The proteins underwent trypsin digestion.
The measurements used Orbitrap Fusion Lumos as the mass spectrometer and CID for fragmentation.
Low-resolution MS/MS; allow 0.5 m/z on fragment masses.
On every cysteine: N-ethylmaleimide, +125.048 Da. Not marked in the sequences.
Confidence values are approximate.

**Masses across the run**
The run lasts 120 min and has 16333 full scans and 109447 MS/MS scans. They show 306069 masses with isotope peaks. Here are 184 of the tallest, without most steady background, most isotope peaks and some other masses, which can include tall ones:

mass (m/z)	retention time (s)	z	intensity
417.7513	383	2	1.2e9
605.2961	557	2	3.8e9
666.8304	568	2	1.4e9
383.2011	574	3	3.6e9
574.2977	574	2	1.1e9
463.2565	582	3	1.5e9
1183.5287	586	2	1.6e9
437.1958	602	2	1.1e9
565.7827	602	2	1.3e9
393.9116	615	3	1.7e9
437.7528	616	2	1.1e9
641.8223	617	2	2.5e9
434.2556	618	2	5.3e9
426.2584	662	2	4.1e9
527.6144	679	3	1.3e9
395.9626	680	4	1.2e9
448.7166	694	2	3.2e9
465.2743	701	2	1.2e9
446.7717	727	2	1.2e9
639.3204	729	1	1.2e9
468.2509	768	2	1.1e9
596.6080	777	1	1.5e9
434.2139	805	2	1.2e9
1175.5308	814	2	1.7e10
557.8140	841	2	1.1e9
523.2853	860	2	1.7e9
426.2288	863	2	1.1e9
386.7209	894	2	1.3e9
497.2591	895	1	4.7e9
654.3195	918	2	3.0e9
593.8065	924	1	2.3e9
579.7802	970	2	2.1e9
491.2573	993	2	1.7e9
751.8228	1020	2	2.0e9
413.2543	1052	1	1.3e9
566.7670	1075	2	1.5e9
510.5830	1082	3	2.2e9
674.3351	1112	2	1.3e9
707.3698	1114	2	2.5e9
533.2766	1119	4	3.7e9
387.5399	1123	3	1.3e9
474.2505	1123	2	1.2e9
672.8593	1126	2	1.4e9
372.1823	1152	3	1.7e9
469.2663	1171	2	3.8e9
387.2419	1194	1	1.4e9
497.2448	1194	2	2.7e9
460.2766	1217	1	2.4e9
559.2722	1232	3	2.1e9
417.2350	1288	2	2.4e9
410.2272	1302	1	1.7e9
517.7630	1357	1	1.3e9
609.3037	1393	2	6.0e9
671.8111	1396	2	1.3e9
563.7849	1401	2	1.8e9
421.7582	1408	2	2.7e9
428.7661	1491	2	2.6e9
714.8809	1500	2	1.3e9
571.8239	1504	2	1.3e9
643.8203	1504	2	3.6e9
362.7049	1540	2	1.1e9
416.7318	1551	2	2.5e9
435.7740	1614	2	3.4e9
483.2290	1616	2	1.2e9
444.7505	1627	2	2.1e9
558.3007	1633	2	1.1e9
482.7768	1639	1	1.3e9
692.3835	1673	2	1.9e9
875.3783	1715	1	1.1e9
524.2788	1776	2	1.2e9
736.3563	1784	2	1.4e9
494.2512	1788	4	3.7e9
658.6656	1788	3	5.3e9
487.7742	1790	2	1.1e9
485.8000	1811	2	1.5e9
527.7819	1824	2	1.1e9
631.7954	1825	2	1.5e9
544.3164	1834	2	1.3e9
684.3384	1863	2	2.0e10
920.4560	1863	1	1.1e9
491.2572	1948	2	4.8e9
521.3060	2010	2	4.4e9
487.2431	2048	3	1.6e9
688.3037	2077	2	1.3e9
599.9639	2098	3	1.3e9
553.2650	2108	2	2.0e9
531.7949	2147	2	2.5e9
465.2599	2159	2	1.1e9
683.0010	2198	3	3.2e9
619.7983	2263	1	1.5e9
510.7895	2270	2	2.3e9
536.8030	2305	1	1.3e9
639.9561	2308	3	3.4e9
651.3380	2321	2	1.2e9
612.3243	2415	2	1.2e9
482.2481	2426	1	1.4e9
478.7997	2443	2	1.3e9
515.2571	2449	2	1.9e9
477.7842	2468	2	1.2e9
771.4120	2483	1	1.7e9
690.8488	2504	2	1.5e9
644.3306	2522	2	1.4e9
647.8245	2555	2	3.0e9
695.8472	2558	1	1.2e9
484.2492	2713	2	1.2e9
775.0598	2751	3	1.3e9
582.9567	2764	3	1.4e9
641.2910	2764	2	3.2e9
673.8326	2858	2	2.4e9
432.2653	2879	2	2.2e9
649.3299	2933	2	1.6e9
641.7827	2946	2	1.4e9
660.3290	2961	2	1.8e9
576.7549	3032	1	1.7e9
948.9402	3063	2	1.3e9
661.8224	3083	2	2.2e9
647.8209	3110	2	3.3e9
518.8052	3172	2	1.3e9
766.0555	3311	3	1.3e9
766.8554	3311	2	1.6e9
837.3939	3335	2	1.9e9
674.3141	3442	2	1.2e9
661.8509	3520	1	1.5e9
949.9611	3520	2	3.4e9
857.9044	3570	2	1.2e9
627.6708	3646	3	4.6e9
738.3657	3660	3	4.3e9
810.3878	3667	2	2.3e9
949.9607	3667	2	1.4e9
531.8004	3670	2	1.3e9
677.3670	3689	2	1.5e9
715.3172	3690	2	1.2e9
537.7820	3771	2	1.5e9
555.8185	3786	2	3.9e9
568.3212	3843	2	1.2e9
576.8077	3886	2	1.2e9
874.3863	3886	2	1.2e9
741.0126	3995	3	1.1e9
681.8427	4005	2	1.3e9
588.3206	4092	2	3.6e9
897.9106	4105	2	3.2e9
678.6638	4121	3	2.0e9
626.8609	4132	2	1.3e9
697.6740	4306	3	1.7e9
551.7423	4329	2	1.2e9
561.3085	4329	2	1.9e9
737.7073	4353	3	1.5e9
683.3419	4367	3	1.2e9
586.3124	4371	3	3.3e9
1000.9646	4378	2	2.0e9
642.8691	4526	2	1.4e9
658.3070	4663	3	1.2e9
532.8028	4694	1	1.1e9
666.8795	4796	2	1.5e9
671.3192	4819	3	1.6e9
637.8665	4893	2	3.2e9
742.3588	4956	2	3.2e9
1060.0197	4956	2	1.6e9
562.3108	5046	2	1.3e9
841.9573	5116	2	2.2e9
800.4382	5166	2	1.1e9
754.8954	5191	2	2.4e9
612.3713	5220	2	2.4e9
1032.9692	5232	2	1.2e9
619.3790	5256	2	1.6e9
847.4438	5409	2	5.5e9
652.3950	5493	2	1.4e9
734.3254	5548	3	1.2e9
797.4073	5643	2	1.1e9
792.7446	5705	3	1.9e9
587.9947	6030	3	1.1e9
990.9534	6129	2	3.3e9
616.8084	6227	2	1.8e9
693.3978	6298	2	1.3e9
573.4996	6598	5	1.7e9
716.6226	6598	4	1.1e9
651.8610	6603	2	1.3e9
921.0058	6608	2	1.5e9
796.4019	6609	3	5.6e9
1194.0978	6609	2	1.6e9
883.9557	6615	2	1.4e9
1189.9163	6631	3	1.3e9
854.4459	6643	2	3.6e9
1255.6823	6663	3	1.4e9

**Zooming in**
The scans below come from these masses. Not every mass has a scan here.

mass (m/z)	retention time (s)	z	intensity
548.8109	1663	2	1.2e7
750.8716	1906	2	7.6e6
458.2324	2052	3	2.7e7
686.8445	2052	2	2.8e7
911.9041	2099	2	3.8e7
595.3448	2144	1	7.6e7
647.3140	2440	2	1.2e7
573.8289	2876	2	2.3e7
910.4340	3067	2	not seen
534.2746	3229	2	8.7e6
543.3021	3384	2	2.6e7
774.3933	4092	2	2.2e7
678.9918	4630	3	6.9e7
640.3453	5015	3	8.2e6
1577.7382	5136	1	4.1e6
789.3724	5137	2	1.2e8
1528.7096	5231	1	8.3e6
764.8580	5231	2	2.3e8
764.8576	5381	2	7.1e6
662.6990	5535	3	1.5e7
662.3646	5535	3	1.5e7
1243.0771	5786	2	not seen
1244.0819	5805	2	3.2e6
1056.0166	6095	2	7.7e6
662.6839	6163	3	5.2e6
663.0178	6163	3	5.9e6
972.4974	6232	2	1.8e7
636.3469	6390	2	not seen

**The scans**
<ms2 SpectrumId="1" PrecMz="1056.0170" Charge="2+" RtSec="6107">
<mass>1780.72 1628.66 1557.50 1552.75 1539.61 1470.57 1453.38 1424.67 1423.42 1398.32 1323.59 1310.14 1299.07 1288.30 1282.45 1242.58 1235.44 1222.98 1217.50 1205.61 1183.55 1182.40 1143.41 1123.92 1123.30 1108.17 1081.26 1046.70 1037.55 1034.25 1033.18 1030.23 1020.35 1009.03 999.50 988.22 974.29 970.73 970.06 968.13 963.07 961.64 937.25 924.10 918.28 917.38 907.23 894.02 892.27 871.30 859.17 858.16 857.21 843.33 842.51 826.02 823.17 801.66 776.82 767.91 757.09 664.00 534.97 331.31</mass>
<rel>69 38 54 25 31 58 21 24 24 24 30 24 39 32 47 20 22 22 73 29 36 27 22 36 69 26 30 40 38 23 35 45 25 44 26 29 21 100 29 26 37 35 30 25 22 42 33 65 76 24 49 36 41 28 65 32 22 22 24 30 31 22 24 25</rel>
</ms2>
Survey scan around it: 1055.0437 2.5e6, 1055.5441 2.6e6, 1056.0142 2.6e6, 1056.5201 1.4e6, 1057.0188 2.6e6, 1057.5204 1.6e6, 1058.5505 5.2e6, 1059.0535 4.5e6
Assignments: y3+ (331.31), y10+ (1123.30), y12+ (1323.59), y13+ (1470.57), y14+ (1557.50), y15+ (1628.66), y18++ (970.06), b10+ (988.22), b17+ (1780.72), y11-NH3+ (1205.61), b9-H2O+ (871.30), precursor-H2O++ (1046.70)
Candidate sequences:
* DGNPVASFTVDSYNTIVSPK: 90%

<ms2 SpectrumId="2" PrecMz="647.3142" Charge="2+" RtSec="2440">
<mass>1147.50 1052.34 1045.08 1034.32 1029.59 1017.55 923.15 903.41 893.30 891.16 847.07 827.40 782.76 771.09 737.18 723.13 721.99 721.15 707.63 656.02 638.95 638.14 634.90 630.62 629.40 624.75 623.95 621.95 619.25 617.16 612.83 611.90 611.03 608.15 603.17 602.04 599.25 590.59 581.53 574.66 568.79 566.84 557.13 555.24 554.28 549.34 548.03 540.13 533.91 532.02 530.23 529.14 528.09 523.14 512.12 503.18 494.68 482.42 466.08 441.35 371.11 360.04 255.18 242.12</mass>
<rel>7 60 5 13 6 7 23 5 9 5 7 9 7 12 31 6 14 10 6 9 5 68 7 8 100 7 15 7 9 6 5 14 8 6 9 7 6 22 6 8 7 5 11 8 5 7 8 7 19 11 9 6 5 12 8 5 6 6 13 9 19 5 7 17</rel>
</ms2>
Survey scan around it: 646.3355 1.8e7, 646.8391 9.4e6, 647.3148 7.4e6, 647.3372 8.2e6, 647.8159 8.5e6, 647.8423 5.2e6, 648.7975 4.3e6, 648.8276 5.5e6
Assignments: y3+ (360.04), y4+ (523.14), y6+ (737.18), y8+ (1052.34), y9++ (590.59), b2+ (242.12), b3+ (371.11), b4+ (557.13), b6+ (771.09), y8-H2O+ (1034.32), b4-NH3+ (540.13), a4+ (529.14)
Candidate sequences:
* LQEWVDYANR: 99%

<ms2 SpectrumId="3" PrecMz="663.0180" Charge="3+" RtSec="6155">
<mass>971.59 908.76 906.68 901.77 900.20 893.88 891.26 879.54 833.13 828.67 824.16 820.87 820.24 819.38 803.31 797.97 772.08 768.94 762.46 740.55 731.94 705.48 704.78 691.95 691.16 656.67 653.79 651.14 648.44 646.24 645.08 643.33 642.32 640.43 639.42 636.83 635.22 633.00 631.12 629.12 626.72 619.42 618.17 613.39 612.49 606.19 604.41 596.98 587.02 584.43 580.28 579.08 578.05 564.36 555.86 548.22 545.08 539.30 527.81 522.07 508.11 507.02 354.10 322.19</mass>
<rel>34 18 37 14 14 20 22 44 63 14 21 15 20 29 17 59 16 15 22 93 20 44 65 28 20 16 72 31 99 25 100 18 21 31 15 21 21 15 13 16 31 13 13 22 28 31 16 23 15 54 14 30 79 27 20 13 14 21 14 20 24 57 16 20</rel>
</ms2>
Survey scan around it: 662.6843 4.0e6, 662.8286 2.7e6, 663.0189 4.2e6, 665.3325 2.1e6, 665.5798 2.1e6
Assignments: y2+ (322.19), y4+ (507.02), y5+ (578.05), y6+ (691.16), y8+ (819.38), y14++ (772.08), y15++ (828.67), y16++ (879.54), b9++ (527.81), b10++ (584.43), b12++ (648.44), b13++ (704.78), b14++ (740.55), b16++ (833.13), b17++ (906.68), precursor-H2O+++ (656.67), y4+ iso1 (508.11), y5+ iso1 (579.08), y8+ iso1 (820.24)
Candidate sequences:
* DLTNEERPVIGALANAFR with an M+1 precursor: 99%

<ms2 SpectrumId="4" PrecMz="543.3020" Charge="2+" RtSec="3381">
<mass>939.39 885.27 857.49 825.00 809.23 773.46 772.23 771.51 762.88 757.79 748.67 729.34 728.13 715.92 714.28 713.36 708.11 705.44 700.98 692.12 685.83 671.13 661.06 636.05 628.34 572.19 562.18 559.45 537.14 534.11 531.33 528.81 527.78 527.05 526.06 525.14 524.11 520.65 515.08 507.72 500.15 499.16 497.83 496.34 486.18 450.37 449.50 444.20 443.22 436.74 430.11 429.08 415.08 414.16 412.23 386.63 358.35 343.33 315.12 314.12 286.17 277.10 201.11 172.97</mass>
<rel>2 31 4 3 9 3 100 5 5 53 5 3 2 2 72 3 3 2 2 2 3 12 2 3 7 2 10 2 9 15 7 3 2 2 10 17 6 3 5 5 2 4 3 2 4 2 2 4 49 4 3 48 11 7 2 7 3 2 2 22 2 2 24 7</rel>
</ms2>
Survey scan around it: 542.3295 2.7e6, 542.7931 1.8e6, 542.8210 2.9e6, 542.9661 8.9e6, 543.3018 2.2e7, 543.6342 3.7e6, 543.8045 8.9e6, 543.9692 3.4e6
Assignments: y4+ (415.08), y5+ (562.18), y7+ (772.23), y8+ (885.27), y8++ (443.22), b2+ (201.11), b3+ (314.12), b5+ (524.11), b6+ (671.13), b7+ (728.13), b9+ (939.39), a2+ (172.97), precursor-H2O++ (534.11)
Candidate sequences:
* AELPIFGPNK: 99%

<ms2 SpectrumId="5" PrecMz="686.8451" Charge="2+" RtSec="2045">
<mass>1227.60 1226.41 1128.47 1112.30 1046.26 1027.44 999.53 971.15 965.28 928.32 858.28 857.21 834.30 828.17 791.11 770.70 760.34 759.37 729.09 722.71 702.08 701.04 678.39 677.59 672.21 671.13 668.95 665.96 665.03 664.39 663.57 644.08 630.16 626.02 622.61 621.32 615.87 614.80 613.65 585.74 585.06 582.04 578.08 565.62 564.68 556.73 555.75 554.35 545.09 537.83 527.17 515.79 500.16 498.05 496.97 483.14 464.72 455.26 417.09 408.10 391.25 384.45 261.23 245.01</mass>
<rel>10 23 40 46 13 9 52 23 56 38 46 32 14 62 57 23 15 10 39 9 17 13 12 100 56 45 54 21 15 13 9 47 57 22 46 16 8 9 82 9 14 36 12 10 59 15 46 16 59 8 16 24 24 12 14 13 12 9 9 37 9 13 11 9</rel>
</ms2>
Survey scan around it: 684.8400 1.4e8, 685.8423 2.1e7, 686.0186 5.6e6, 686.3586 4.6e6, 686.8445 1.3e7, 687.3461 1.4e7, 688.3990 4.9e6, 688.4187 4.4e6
Assignments: y3+ (408.10), y4+ (545.09), y5+ (644.08), y6+ (791.11), y7+ (928.32), y7++ (464.72), y8++ (500.16), y9+ (1128.47), y9++ (564.68), y10++ (630.16), b2+ (245.01), b5+ (582.04), b6+ (729.09), b7+ (828.17), b8+ (965.28), b8++ (483.14), b9+ (1112.30), b10+ (1226.41), b10++ (613.65), y4-H2O+ (527.17), a4+ (417.09), precursor-H2O++ (677.59), b10+ iso1 (1227.60)
Candidate sequences:
* IMEAHFVHFNK: 99%

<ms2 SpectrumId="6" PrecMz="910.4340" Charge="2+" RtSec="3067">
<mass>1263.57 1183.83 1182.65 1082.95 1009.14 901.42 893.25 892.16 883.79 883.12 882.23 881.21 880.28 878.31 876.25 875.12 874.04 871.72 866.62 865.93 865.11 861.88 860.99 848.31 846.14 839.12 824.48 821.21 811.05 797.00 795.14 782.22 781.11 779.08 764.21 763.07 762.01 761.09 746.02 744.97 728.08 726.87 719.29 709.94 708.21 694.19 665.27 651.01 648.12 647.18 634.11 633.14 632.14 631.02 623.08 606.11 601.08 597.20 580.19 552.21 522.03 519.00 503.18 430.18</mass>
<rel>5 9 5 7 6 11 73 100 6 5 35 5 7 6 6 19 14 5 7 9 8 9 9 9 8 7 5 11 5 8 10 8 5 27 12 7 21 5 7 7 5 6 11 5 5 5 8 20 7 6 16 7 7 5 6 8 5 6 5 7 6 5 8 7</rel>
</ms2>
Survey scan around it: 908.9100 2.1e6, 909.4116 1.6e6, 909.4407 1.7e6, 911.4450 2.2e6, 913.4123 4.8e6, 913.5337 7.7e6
Assignments: no assignments
Candidate sequences: unassigned

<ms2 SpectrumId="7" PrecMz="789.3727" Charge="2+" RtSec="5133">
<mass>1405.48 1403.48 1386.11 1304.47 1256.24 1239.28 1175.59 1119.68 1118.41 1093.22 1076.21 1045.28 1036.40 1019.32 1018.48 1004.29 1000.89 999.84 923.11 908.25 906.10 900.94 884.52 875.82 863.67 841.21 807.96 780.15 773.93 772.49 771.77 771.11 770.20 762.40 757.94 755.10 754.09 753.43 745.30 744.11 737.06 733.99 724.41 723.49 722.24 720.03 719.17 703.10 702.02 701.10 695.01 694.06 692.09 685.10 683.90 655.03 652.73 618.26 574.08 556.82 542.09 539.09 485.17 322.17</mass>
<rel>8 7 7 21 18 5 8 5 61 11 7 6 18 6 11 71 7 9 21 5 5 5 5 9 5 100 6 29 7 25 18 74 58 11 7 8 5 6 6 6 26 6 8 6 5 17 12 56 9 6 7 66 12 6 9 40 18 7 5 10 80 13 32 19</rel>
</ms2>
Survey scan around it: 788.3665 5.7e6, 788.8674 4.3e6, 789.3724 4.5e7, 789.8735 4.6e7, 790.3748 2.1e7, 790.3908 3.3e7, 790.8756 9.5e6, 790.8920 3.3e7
Assignments: y2+ (322.17), y3+ (485.17), y4+ (542.09), y5+ (655.03), y6+ (770.20), y7+ (841.21), y8+ (1004.29), y9+ (1118.41), y10+ (1304.47), y10++ (652.73), y11+ (1405.48), y11++ (703.10), b5+ (574.08), b6+ (737.06), b8+ (923.11), b9+ (1036.40), b10+ (1093.22), b11+ (1256.24), b12+ (1403.48), b6-H2O+ (719.17), b6-NH3+ (720.03), b8-NH3+ (906.10), b9-H2O+ (1018.48), b10-NH3+ (1076.21), b11-NH3+ (1239.28), precursor-H2O++ (780.15)
Candidate sequences:
* ATTWNYADLGYFR: 99%

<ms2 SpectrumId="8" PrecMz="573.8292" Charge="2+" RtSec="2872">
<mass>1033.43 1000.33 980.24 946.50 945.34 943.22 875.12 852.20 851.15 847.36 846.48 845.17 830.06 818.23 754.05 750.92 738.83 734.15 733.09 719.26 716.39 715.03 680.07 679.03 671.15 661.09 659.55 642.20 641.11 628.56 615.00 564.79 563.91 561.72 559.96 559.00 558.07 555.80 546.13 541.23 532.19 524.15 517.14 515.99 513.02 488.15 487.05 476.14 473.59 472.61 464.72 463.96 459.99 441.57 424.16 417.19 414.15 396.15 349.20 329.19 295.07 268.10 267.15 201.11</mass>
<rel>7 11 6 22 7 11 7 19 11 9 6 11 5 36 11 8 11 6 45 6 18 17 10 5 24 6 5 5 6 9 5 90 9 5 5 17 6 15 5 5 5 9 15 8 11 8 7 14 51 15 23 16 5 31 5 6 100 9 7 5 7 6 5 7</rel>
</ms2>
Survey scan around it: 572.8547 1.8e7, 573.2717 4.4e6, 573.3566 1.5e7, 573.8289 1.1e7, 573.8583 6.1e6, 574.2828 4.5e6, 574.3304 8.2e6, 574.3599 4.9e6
Assignments: y4+ (414.15), y5+ (513.02), y7+ (671.15), y8+ (818.23), y9+ (946.50), y9++ (473.59), y10+ (1033.43), y10++ (517.14), b4+ (476.14), b7+ (733.09), b8+ (830.06), b9+ (943.22), b10+ (1000.33), y4-H2O+ (396.15), y9-H2O++ (464.72), b5-H2O+ (559.00), b7-H2O+ (715.03), precursor-H2O++ (564.79), b7+ iso1 (734.15)
Candidate sequences:
* ISQFTGVPLGK: 99%

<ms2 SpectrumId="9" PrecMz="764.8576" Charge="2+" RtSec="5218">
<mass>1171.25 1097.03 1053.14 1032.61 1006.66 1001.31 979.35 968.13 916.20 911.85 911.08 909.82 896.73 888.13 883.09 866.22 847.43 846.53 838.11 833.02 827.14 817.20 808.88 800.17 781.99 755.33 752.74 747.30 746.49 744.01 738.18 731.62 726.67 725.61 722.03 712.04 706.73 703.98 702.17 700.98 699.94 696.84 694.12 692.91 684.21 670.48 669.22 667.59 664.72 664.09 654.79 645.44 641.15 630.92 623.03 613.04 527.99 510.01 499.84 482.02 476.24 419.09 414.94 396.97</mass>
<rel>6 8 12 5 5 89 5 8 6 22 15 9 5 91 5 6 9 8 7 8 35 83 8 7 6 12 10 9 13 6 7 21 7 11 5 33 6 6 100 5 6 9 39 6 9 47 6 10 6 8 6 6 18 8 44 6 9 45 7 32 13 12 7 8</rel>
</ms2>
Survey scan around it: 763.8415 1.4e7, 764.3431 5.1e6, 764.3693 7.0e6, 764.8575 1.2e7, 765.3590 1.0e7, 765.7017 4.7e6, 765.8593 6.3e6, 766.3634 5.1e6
Assignments: y3+ (419.09), y4+ (476.24), y6+ (702.17), y7+ (817.20), y8+ (888.13), y9+ (1001.31), b3+ (414.94), b4+ (527.99), b5+ (641.15), b6+ (712.04), b7+ (827.14), b9+ (1053.14), y6-H2O+ (684.21), y7-NH3+ (800.17), b3-H2O+ (396.97), b4-H2O+ (510.01), b5-H2O+ (623.03), b6-H2O+ (694.12), a5+ (613.04)
Candidate sequences:
* ECGILADPEGPFR: 99%

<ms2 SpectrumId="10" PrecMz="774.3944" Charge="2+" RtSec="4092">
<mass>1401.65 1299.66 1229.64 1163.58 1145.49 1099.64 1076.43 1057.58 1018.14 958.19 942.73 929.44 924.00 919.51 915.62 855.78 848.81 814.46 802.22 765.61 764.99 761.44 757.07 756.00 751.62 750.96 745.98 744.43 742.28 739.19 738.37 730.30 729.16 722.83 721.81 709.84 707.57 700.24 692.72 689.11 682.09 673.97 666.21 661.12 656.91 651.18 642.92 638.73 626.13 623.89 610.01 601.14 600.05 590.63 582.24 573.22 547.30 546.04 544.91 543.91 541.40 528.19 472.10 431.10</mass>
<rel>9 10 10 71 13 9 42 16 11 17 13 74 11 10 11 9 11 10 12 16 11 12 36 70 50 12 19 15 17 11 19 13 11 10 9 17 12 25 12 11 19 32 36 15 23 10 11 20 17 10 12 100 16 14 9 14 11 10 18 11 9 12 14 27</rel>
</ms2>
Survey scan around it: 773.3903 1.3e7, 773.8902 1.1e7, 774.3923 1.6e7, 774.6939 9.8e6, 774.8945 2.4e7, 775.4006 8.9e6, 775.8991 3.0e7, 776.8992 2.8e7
Assignments: y4+ (431.10), y6+ (601.14), y7+ (700.24), y8+ (814.46), y9+ (929.44), y10+ (1076.43), y11+ (1163.58), y11++ (582.24), y12++ (638.73), y14++ (709.84), b5+ (472.10), y11-H2O+ (1145.49), precursor-H2O++ (765.61)
Candidate sequences:
* EAALSFDNVGLQAGR: 99%

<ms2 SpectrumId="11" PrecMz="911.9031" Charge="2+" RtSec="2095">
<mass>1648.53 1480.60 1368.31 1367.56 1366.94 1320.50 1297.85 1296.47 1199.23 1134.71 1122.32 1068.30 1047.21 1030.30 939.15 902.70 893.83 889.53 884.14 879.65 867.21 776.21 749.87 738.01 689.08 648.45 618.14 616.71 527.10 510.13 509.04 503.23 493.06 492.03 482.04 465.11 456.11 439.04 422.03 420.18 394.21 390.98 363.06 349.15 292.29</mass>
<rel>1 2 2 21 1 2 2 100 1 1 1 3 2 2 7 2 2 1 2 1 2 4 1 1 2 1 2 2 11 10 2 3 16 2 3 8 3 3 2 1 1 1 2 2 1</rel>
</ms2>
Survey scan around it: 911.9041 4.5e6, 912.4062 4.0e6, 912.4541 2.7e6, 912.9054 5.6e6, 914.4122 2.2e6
Assignments: y4+ (503.23), y5+ (618.14), y7+ (776.21), y8+ (939.15), y9+ (1068.30), y11+ (1296.47), y12+ (1367.56), b5+ (456.11), b6+ (527.10), b9+ (884.14), b10+ (1047.21), b13+ (1320.50), b16+ (1648.53), b5-NH3+ (439.04), b6-H2O+ (509.04), b6-NH3+ (510.13), b9-NH3+ (867.21), b10-NH3+ (1030.30), precursor-H2O++ (902.70)
Candidate sequences:
* GGNNLAPMEYSADEQAR: 99%

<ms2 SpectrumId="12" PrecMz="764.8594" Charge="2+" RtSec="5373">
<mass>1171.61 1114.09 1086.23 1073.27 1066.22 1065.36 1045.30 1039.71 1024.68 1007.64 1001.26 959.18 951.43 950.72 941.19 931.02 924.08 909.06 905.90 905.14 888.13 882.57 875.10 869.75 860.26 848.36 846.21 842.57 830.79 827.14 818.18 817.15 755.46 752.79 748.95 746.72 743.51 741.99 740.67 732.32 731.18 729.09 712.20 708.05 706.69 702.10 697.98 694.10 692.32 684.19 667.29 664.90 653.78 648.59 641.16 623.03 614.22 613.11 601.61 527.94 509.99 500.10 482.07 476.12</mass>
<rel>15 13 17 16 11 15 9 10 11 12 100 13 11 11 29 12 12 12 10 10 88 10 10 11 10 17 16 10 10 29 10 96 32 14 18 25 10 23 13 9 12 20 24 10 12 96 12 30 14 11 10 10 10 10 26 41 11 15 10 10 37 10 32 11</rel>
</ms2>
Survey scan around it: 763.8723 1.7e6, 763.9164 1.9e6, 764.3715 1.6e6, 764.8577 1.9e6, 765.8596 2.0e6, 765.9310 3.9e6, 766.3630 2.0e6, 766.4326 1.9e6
Same precursor as scan 9, but 3 min later. The peaks in common include that scan's b5+, b6+, b7+, y4+, y6+, y7+, y8+ and y9+.
Assignments: y4+ (476.12), y6+ (702.10), y7+ (817.15), y8+ (888.13), y9+ (1001.26), b4+ (527.94), b5+ (641.16), b6+ (712.20), b7+ (827.14), b8+ (924.08), b4-H2O+ (509.99), b5-H2O+ (623.03), b6-H2O+ (694.10), a4+ (500.10), a5+ (613.11), precursor-H2O++ (755.46), y7+ iso1 (818.18)
Candidate sequences:
* ECGILADPEGPFR: 99%

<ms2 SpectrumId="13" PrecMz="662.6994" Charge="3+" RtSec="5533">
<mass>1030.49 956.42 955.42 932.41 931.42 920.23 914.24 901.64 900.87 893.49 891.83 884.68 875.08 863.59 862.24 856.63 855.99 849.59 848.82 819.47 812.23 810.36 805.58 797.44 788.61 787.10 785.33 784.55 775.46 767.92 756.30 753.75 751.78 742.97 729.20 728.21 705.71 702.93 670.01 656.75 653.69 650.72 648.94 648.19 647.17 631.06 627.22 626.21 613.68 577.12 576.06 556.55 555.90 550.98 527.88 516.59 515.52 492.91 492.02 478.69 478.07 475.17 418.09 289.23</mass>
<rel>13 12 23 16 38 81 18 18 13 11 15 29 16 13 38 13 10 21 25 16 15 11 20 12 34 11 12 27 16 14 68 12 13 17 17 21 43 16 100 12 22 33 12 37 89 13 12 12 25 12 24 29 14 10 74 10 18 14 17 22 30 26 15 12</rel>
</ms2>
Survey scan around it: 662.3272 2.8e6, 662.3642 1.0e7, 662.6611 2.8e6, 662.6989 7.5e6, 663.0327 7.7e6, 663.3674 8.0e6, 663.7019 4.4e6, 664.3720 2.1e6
Assignments: y4+ (418.09), y5+ (475.17), y6+ (576.06), y7+ (647.17), y10+ (931.42), y11+ (1030.49), b8+ (955.42), b9++ (527.88), b12++ (670.01), b13++ (705.71), b14++ (756.30), b16++ (848.82), b18++ (920.23), b15-H2O++ (775.46), y6+ iso1 (577.12), y7+ iso1 (648.19), y10+ iso1 (932.41), b8+ iso1 (956.42)
Candidate sequences:
* RFPNIDIVVGNIATGEAAK with an M+1 precursor: 99%

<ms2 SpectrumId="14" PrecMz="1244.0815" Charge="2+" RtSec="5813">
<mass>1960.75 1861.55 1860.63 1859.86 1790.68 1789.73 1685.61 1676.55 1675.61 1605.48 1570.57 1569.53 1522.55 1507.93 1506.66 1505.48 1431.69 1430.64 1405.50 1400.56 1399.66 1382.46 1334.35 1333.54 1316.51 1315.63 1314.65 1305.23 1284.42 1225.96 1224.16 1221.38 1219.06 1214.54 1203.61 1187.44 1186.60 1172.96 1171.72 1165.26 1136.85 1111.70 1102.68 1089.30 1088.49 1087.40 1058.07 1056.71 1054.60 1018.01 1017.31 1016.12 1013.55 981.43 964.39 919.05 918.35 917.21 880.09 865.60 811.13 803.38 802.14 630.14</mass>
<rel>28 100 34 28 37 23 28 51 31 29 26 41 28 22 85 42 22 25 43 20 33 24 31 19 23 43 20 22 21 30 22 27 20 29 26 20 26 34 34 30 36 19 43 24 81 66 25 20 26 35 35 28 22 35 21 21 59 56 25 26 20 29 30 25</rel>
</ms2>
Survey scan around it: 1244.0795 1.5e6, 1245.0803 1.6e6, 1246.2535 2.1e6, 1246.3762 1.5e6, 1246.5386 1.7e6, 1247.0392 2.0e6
Assignments: y8+ (918.35), y9+ (1017.31), y10+ (1088.49), y12++ (630.14), y13+ (1315.63), y14+ (1430.64), y16+ (1789.73), y10+ iso1 (1089.30), y13+ iso1 (1316.51), y14+ iso1 (1431.69)
Candidate sequences:
* ANNNLVACMDGAVAVDTAVQN(deam)NR with an M+1 precursor: 30%
* ANNNLVACMDGAVAVDTAVQNN(deam)R with an M+1 precursor: 25%
* ANNNLVACMDGAVAVDTAVQ(deam)NNR with an M+1 precursor: 10%
* anything else: 35%

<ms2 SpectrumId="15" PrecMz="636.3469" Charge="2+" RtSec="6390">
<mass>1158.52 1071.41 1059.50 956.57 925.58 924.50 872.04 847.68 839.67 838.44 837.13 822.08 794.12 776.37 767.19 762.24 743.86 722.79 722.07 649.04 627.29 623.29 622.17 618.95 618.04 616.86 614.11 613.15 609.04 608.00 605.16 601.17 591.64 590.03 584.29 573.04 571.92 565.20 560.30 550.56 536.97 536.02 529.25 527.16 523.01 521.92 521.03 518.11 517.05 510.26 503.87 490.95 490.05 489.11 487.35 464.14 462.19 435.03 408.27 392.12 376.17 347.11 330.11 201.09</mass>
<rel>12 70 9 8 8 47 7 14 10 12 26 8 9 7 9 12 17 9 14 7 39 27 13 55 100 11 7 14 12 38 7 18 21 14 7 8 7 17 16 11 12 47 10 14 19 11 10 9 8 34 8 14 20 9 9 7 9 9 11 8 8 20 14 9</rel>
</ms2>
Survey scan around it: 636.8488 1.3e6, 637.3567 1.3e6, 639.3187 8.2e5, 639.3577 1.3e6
Assignments: y3+ (347.11), y4+ (510.26), y5+ (623.29), y7+ (837.13), y8+ (924.50), y9+ (1071.41), y9++ (536.02), y10+ (1158.52), b2+ (201.09), b4+ (435.03), b6+ (649.04), b7+ (762.24), y5-H2O+ (605.16), b3-H2O+ or y3-NH3+ (330.11), precursor-H2O++ (627.29), y8+ iso1 (925.58)
Candidate sequences:
* LSFSDVIYSLK: 99%

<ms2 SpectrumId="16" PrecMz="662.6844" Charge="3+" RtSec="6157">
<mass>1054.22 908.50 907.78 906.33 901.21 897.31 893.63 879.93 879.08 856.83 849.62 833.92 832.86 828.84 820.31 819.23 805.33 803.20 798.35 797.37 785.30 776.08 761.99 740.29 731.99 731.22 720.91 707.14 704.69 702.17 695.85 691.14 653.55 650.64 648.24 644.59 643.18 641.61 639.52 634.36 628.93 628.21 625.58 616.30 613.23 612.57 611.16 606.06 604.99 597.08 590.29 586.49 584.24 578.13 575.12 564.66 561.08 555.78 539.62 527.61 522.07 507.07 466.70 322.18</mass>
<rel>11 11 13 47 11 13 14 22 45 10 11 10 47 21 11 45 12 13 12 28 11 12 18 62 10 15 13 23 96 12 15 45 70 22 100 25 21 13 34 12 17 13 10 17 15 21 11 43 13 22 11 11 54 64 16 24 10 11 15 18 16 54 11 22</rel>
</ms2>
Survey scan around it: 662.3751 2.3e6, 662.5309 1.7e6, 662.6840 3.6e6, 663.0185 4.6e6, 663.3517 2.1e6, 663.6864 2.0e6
Assignments: y4+ (507.07), y5+ (578.13), y6+ (691.14), y8+ (819.23), y9++ (466.70), y11++ (564.66), y12++ (643.18), y13++ (707.14), y15++ (828.84), y16++ (879.08), b6+ (702.17), b9++ (527.61), b10++ (584.24), b11++ (612.57), b12++ (648.24), b13++ (704.69), b14++ (740.29), b15++ (797.37), b16++ (832.86), b17++ (906.33), y5-NH3+ (561.08), b13-H2O++ (695.85), y8+ iso1 (820.31)
Candidate sequences:
* DLTNEERPVIGALANAFR: 99%

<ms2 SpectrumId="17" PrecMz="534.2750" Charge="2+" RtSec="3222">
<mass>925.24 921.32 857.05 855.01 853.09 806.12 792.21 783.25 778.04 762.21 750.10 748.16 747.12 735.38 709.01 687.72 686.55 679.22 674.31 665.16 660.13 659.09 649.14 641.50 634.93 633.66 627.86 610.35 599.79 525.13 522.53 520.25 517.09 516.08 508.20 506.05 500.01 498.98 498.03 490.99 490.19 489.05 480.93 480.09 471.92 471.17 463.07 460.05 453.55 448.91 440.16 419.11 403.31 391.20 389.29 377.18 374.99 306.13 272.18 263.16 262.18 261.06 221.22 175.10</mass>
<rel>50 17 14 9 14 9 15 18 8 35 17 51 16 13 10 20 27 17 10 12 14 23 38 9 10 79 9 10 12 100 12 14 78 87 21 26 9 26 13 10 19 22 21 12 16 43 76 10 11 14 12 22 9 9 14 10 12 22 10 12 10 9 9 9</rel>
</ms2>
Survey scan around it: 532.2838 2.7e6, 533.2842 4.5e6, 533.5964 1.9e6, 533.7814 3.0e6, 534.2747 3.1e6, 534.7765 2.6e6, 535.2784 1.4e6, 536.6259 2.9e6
Assignments: y3+ (389.29), y4+ (520.25), y5+ (649.14), y6+ (762.21), y7+ (925.24), y7++ (463.07), b3+ (306.13), b4+ (419.11), b6+ (679.22), b7+ (792.21), b8+ (921.32), precursor-H2O++ (525.13)
Candidate sequences:
* AAYLEMLEK: 99%

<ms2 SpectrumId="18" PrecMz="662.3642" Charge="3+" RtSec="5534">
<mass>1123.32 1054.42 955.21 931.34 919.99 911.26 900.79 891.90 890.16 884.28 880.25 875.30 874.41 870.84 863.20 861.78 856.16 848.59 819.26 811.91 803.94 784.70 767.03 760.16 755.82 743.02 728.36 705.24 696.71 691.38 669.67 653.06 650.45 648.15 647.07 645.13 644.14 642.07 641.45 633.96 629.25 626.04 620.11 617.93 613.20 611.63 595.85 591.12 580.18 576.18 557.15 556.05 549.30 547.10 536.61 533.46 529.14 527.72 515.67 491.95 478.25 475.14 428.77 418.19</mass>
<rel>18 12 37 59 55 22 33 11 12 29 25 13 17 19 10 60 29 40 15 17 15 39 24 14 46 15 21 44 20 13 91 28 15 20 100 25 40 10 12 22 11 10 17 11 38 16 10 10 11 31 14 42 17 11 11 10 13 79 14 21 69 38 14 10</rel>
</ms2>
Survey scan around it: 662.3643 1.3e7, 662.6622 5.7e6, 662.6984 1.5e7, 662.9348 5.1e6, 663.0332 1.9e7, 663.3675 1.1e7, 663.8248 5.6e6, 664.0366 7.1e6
Assignments: y4+ (418.19), y5+ (475.14), y6+ (576.18), y7+ (647.07), y8+ (760.16), y9+ (874.41), y10+ (931.34), y11++ (515.67), b7+ (856.16), b8+ (955.21), b8++ (478.25), b9+ (1054.42), b9++ (527.72), b10++ (556.05), b11++ (613.20), b12++ (669.67), b13++ (705.24), b14++ (755.82), b15++ (784.70), b16++ (848.59), b17++ (884.28), b18++ (919.99), b7++ or y9-H2O++ (428.77), y7+ iso1 (648.15)
Candidate sequences:
* RFPNIDIVVGNIATGEAAK: 99%

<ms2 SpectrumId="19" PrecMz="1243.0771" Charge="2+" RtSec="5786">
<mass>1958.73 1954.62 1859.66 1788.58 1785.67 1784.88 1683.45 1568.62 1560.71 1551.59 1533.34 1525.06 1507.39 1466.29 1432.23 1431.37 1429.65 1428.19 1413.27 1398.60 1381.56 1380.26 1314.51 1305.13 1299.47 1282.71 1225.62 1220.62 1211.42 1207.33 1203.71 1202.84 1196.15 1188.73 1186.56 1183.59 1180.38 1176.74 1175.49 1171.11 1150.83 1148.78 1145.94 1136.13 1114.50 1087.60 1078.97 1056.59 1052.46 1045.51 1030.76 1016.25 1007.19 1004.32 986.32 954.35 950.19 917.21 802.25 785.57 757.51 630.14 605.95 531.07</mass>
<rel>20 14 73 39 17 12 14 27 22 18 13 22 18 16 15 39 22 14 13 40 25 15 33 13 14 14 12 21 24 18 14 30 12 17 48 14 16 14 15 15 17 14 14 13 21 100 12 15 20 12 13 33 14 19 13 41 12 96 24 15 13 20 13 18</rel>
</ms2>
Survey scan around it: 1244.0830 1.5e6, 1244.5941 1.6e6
Assignments: y4+ (531.07), y5+ (630.14), y7+ (802.25), y8+ (917.21), y9+ (1016.25), y10+ (1087.60), y11+ (1186.56), y13+ (1314.51), y14+ (1429.65), y15+ (1560.71), y16+ (1788.58), y17+ (1859.66), y18+ (1958.73), y22++ (1207.33), b10+ (1171.11), b12+ (1299.47), b13+ (1398.60), b15+ (1568.62), b16+ (1683.45), b19+ (1954.62), b11-NH3+ (1211.42), b13-NH3+ (1381.56), b15-NH3+ (1551.59)
Candidate sequences:
* ANNNLVACMDGAVAVDTAVQNNR: 99%

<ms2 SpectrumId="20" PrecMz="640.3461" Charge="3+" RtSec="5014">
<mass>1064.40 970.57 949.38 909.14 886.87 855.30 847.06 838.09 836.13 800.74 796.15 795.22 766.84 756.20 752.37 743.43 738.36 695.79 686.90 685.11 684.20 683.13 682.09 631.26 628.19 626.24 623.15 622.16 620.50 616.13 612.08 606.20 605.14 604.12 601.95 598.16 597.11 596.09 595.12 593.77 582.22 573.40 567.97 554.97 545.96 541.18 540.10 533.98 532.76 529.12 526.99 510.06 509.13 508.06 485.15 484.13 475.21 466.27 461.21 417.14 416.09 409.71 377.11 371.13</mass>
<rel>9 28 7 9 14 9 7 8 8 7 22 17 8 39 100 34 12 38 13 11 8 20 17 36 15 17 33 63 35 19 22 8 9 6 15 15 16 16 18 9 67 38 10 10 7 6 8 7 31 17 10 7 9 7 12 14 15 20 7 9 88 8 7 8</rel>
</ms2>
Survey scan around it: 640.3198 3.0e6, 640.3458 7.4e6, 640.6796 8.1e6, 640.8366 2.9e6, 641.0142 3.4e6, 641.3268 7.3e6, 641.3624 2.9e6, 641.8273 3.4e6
Assignments: y4+ (416.09), y5+ (529.12), y7+ (756.20), y8+ (855.30), y9+ (970.57), b7+ (836.13), b8+ (949.38), b9+ (1064.40), b9++ (532.76), b10++ (582.22), b12++ (695.79), b13++ (752.37), b14++ (800.74), y6-NH3+ (626.24), y7-H2O+ (738.36), b5-NH3+ (604.12), b8-H2O++ (466.27), b10-H2O++ (573.40), b12-H2O++ (686.90), b13-H2O++ (743.43), b8++ or b4-H2O+ (475.21), y4+ iso1 (417.14)
Candidate sequences:
* ELHIQQSIDVLNIPGDK: 99%

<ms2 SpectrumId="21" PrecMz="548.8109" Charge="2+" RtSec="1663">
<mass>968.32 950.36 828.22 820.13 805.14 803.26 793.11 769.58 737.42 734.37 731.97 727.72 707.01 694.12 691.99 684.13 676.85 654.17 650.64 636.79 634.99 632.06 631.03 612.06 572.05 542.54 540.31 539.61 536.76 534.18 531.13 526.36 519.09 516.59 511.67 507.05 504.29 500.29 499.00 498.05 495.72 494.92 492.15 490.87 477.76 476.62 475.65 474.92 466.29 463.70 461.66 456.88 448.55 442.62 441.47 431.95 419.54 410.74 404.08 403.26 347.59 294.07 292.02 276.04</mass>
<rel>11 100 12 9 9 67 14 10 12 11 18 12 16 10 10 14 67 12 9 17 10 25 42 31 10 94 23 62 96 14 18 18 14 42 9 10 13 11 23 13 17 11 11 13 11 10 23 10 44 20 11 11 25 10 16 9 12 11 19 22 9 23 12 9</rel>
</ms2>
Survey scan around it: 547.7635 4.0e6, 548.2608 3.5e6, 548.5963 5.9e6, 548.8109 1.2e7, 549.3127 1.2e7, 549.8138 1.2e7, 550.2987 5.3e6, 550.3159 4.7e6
Assignments: y2+ (294.07), y4+ (466.29), y6+ (694.12), b3+ (403.26), b5+ (631.03), b7+ (803.26), b8+ (950.36), a2+ or y2-H2O+ (276.04), precursor-H2O++ (539.61)
Candidate sequences:
* FRVVETAFK: 99%

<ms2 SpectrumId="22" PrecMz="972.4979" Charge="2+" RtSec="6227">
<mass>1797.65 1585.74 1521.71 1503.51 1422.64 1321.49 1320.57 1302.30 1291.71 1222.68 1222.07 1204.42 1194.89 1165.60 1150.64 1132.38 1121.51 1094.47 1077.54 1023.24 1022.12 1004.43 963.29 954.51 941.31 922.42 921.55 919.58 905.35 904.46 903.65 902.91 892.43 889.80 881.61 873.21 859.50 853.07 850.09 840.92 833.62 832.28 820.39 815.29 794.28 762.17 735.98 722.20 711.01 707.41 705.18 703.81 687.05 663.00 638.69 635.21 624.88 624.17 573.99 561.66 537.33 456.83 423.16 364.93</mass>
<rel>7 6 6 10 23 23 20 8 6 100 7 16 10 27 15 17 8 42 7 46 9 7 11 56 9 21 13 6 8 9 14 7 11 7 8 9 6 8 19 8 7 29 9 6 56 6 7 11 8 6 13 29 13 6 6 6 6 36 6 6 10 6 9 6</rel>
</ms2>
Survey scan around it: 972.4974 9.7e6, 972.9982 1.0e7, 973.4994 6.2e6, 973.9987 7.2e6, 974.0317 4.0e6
Assignments: y3+ (423.16), y4+ (537.33), y5+ (624.17), y7+ (794.28), y8+ (922.42), y9+ (1023.24), y10+ (1094.47), y11+ (1165.60), y12+ (1222.68), y13+ (1321.49), y14+ (1422.64), y15+ (1585.74), b6+ (722.20), b9+ (921.55), b11+ (1150.64), b13+ (1320.57), b15+ (1521.71), b17+ (1797.65), y10-NH3+ (1077.54), y12-H2O+ (1204.42), y16-H2O++ (840.92), b6-NH3+ (705.18), b7-NH3+ (762.17), b8-H2O+ (832.28), b10-H2O+ (1004.43), b11-H2O+ (1132.38), b15-H2O+ (1503.51), y16++ or b8+ (850.09), precursor-H2O++ (963.29)
Candidate sequences:
* MNIYTVGAATQGLSNYLK: 99%

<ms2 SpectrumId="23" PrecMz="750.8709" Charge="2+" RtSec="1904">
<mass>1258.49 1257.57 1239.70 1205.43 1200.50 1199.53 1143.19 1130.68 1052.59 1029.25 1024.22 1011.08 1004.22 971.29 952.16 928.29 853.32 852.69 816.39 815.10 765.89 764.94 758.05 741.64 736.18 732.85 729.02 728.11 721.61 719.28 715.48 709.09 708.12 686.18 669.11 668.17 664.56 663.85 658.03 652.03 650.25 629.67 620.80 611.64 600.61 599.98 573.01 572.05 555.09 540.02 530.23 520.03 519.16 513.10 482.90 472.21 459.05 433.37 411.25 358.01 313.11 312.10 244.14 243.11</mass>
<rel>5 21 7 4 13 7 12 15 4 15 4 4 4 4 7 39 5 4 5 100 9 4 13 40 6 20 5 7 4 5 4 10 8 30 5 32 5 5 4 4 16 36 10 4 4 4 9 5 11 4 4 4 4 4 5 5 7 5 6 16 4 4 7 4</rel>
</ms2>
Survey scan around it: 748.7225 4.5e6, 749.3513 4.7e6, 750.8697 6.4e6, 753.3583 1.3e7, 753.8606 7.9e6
Assignments: y2+ (244.14), y3+ (358.01), y4+ (459.05), y5+ (530.23), y6+ (758.05), y7+ (815.10), y8+ (928.29), y9+ (1029.25), y11++ (629.67), b2+ (243.11), b4+ (472.21), b5+ (573.01), b6+ (686.18), b8+ (971.29), b10+ (1143.19), b11+ (1257.57), y5-NH3+ (513.10), y11-H2O++ (620.80), b5-H2O+ (555.09), b6-H2O+ (668.17), b9-H2O+ (1024.22), precursor-H2O++ (741.64)
Candidate sequences:
* LEQTTIGCATNPK: 99%

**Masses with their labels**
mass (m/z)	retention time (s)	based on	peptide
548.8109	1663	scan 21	FRVVETAFK
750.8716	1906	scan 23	LEQTTIGCATNPK
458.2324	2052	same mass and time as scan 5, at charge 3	IMEAHFVHFNK
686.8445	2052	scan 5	IMEAHFVHFNK
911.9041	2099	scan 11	GGNNLAPMEYSADEQAR
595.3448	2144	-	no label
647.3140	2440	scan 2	LQEWVDYANR
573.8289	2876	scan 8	ISQFTGVPLGK
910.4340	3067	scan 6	no label
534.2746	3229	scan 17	AAYLEMLEK
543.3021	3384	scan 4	AELPIFGPNK
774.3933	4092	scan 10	EAALSFDNVGLQAGR
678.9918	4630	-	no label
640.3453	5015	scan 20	ELHIQQSIDVLNIPGDK
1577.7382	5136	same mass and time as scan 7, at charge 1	ATTWNYADLGYFR
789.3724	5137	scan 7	ATTWNYADLGYFR
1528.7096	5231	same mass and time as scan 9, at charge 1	ECGILADPEGPFR
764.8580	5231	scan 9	ECGILADPEGPFR
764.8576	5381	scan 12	ECGILADPEGPFR
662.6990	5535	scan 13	RFPNIDIVVGNIATGEAAK with an M+1 precursor
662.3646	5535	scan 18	RFPNIDIVVGNIATGEAAK
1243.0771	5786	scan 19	ANNNLVACMDGAVAVDTAVQNNR
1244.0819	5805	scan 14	ANNNLVACMDGAVAVDTAVQN(deam)NR with an M+1 precursor (only a guess)
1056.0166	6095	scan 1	DGNPVASFTVDSYNTIVSPK
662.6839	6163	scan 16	DLTNEERPVIGALANAFR
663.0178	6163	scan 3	DLTNEERPVIGALANAFR with an M+1 precursor
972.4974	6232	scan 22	MNIYTVGAATQGLSNYLK
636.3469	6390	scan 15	LSFSDVIYSLK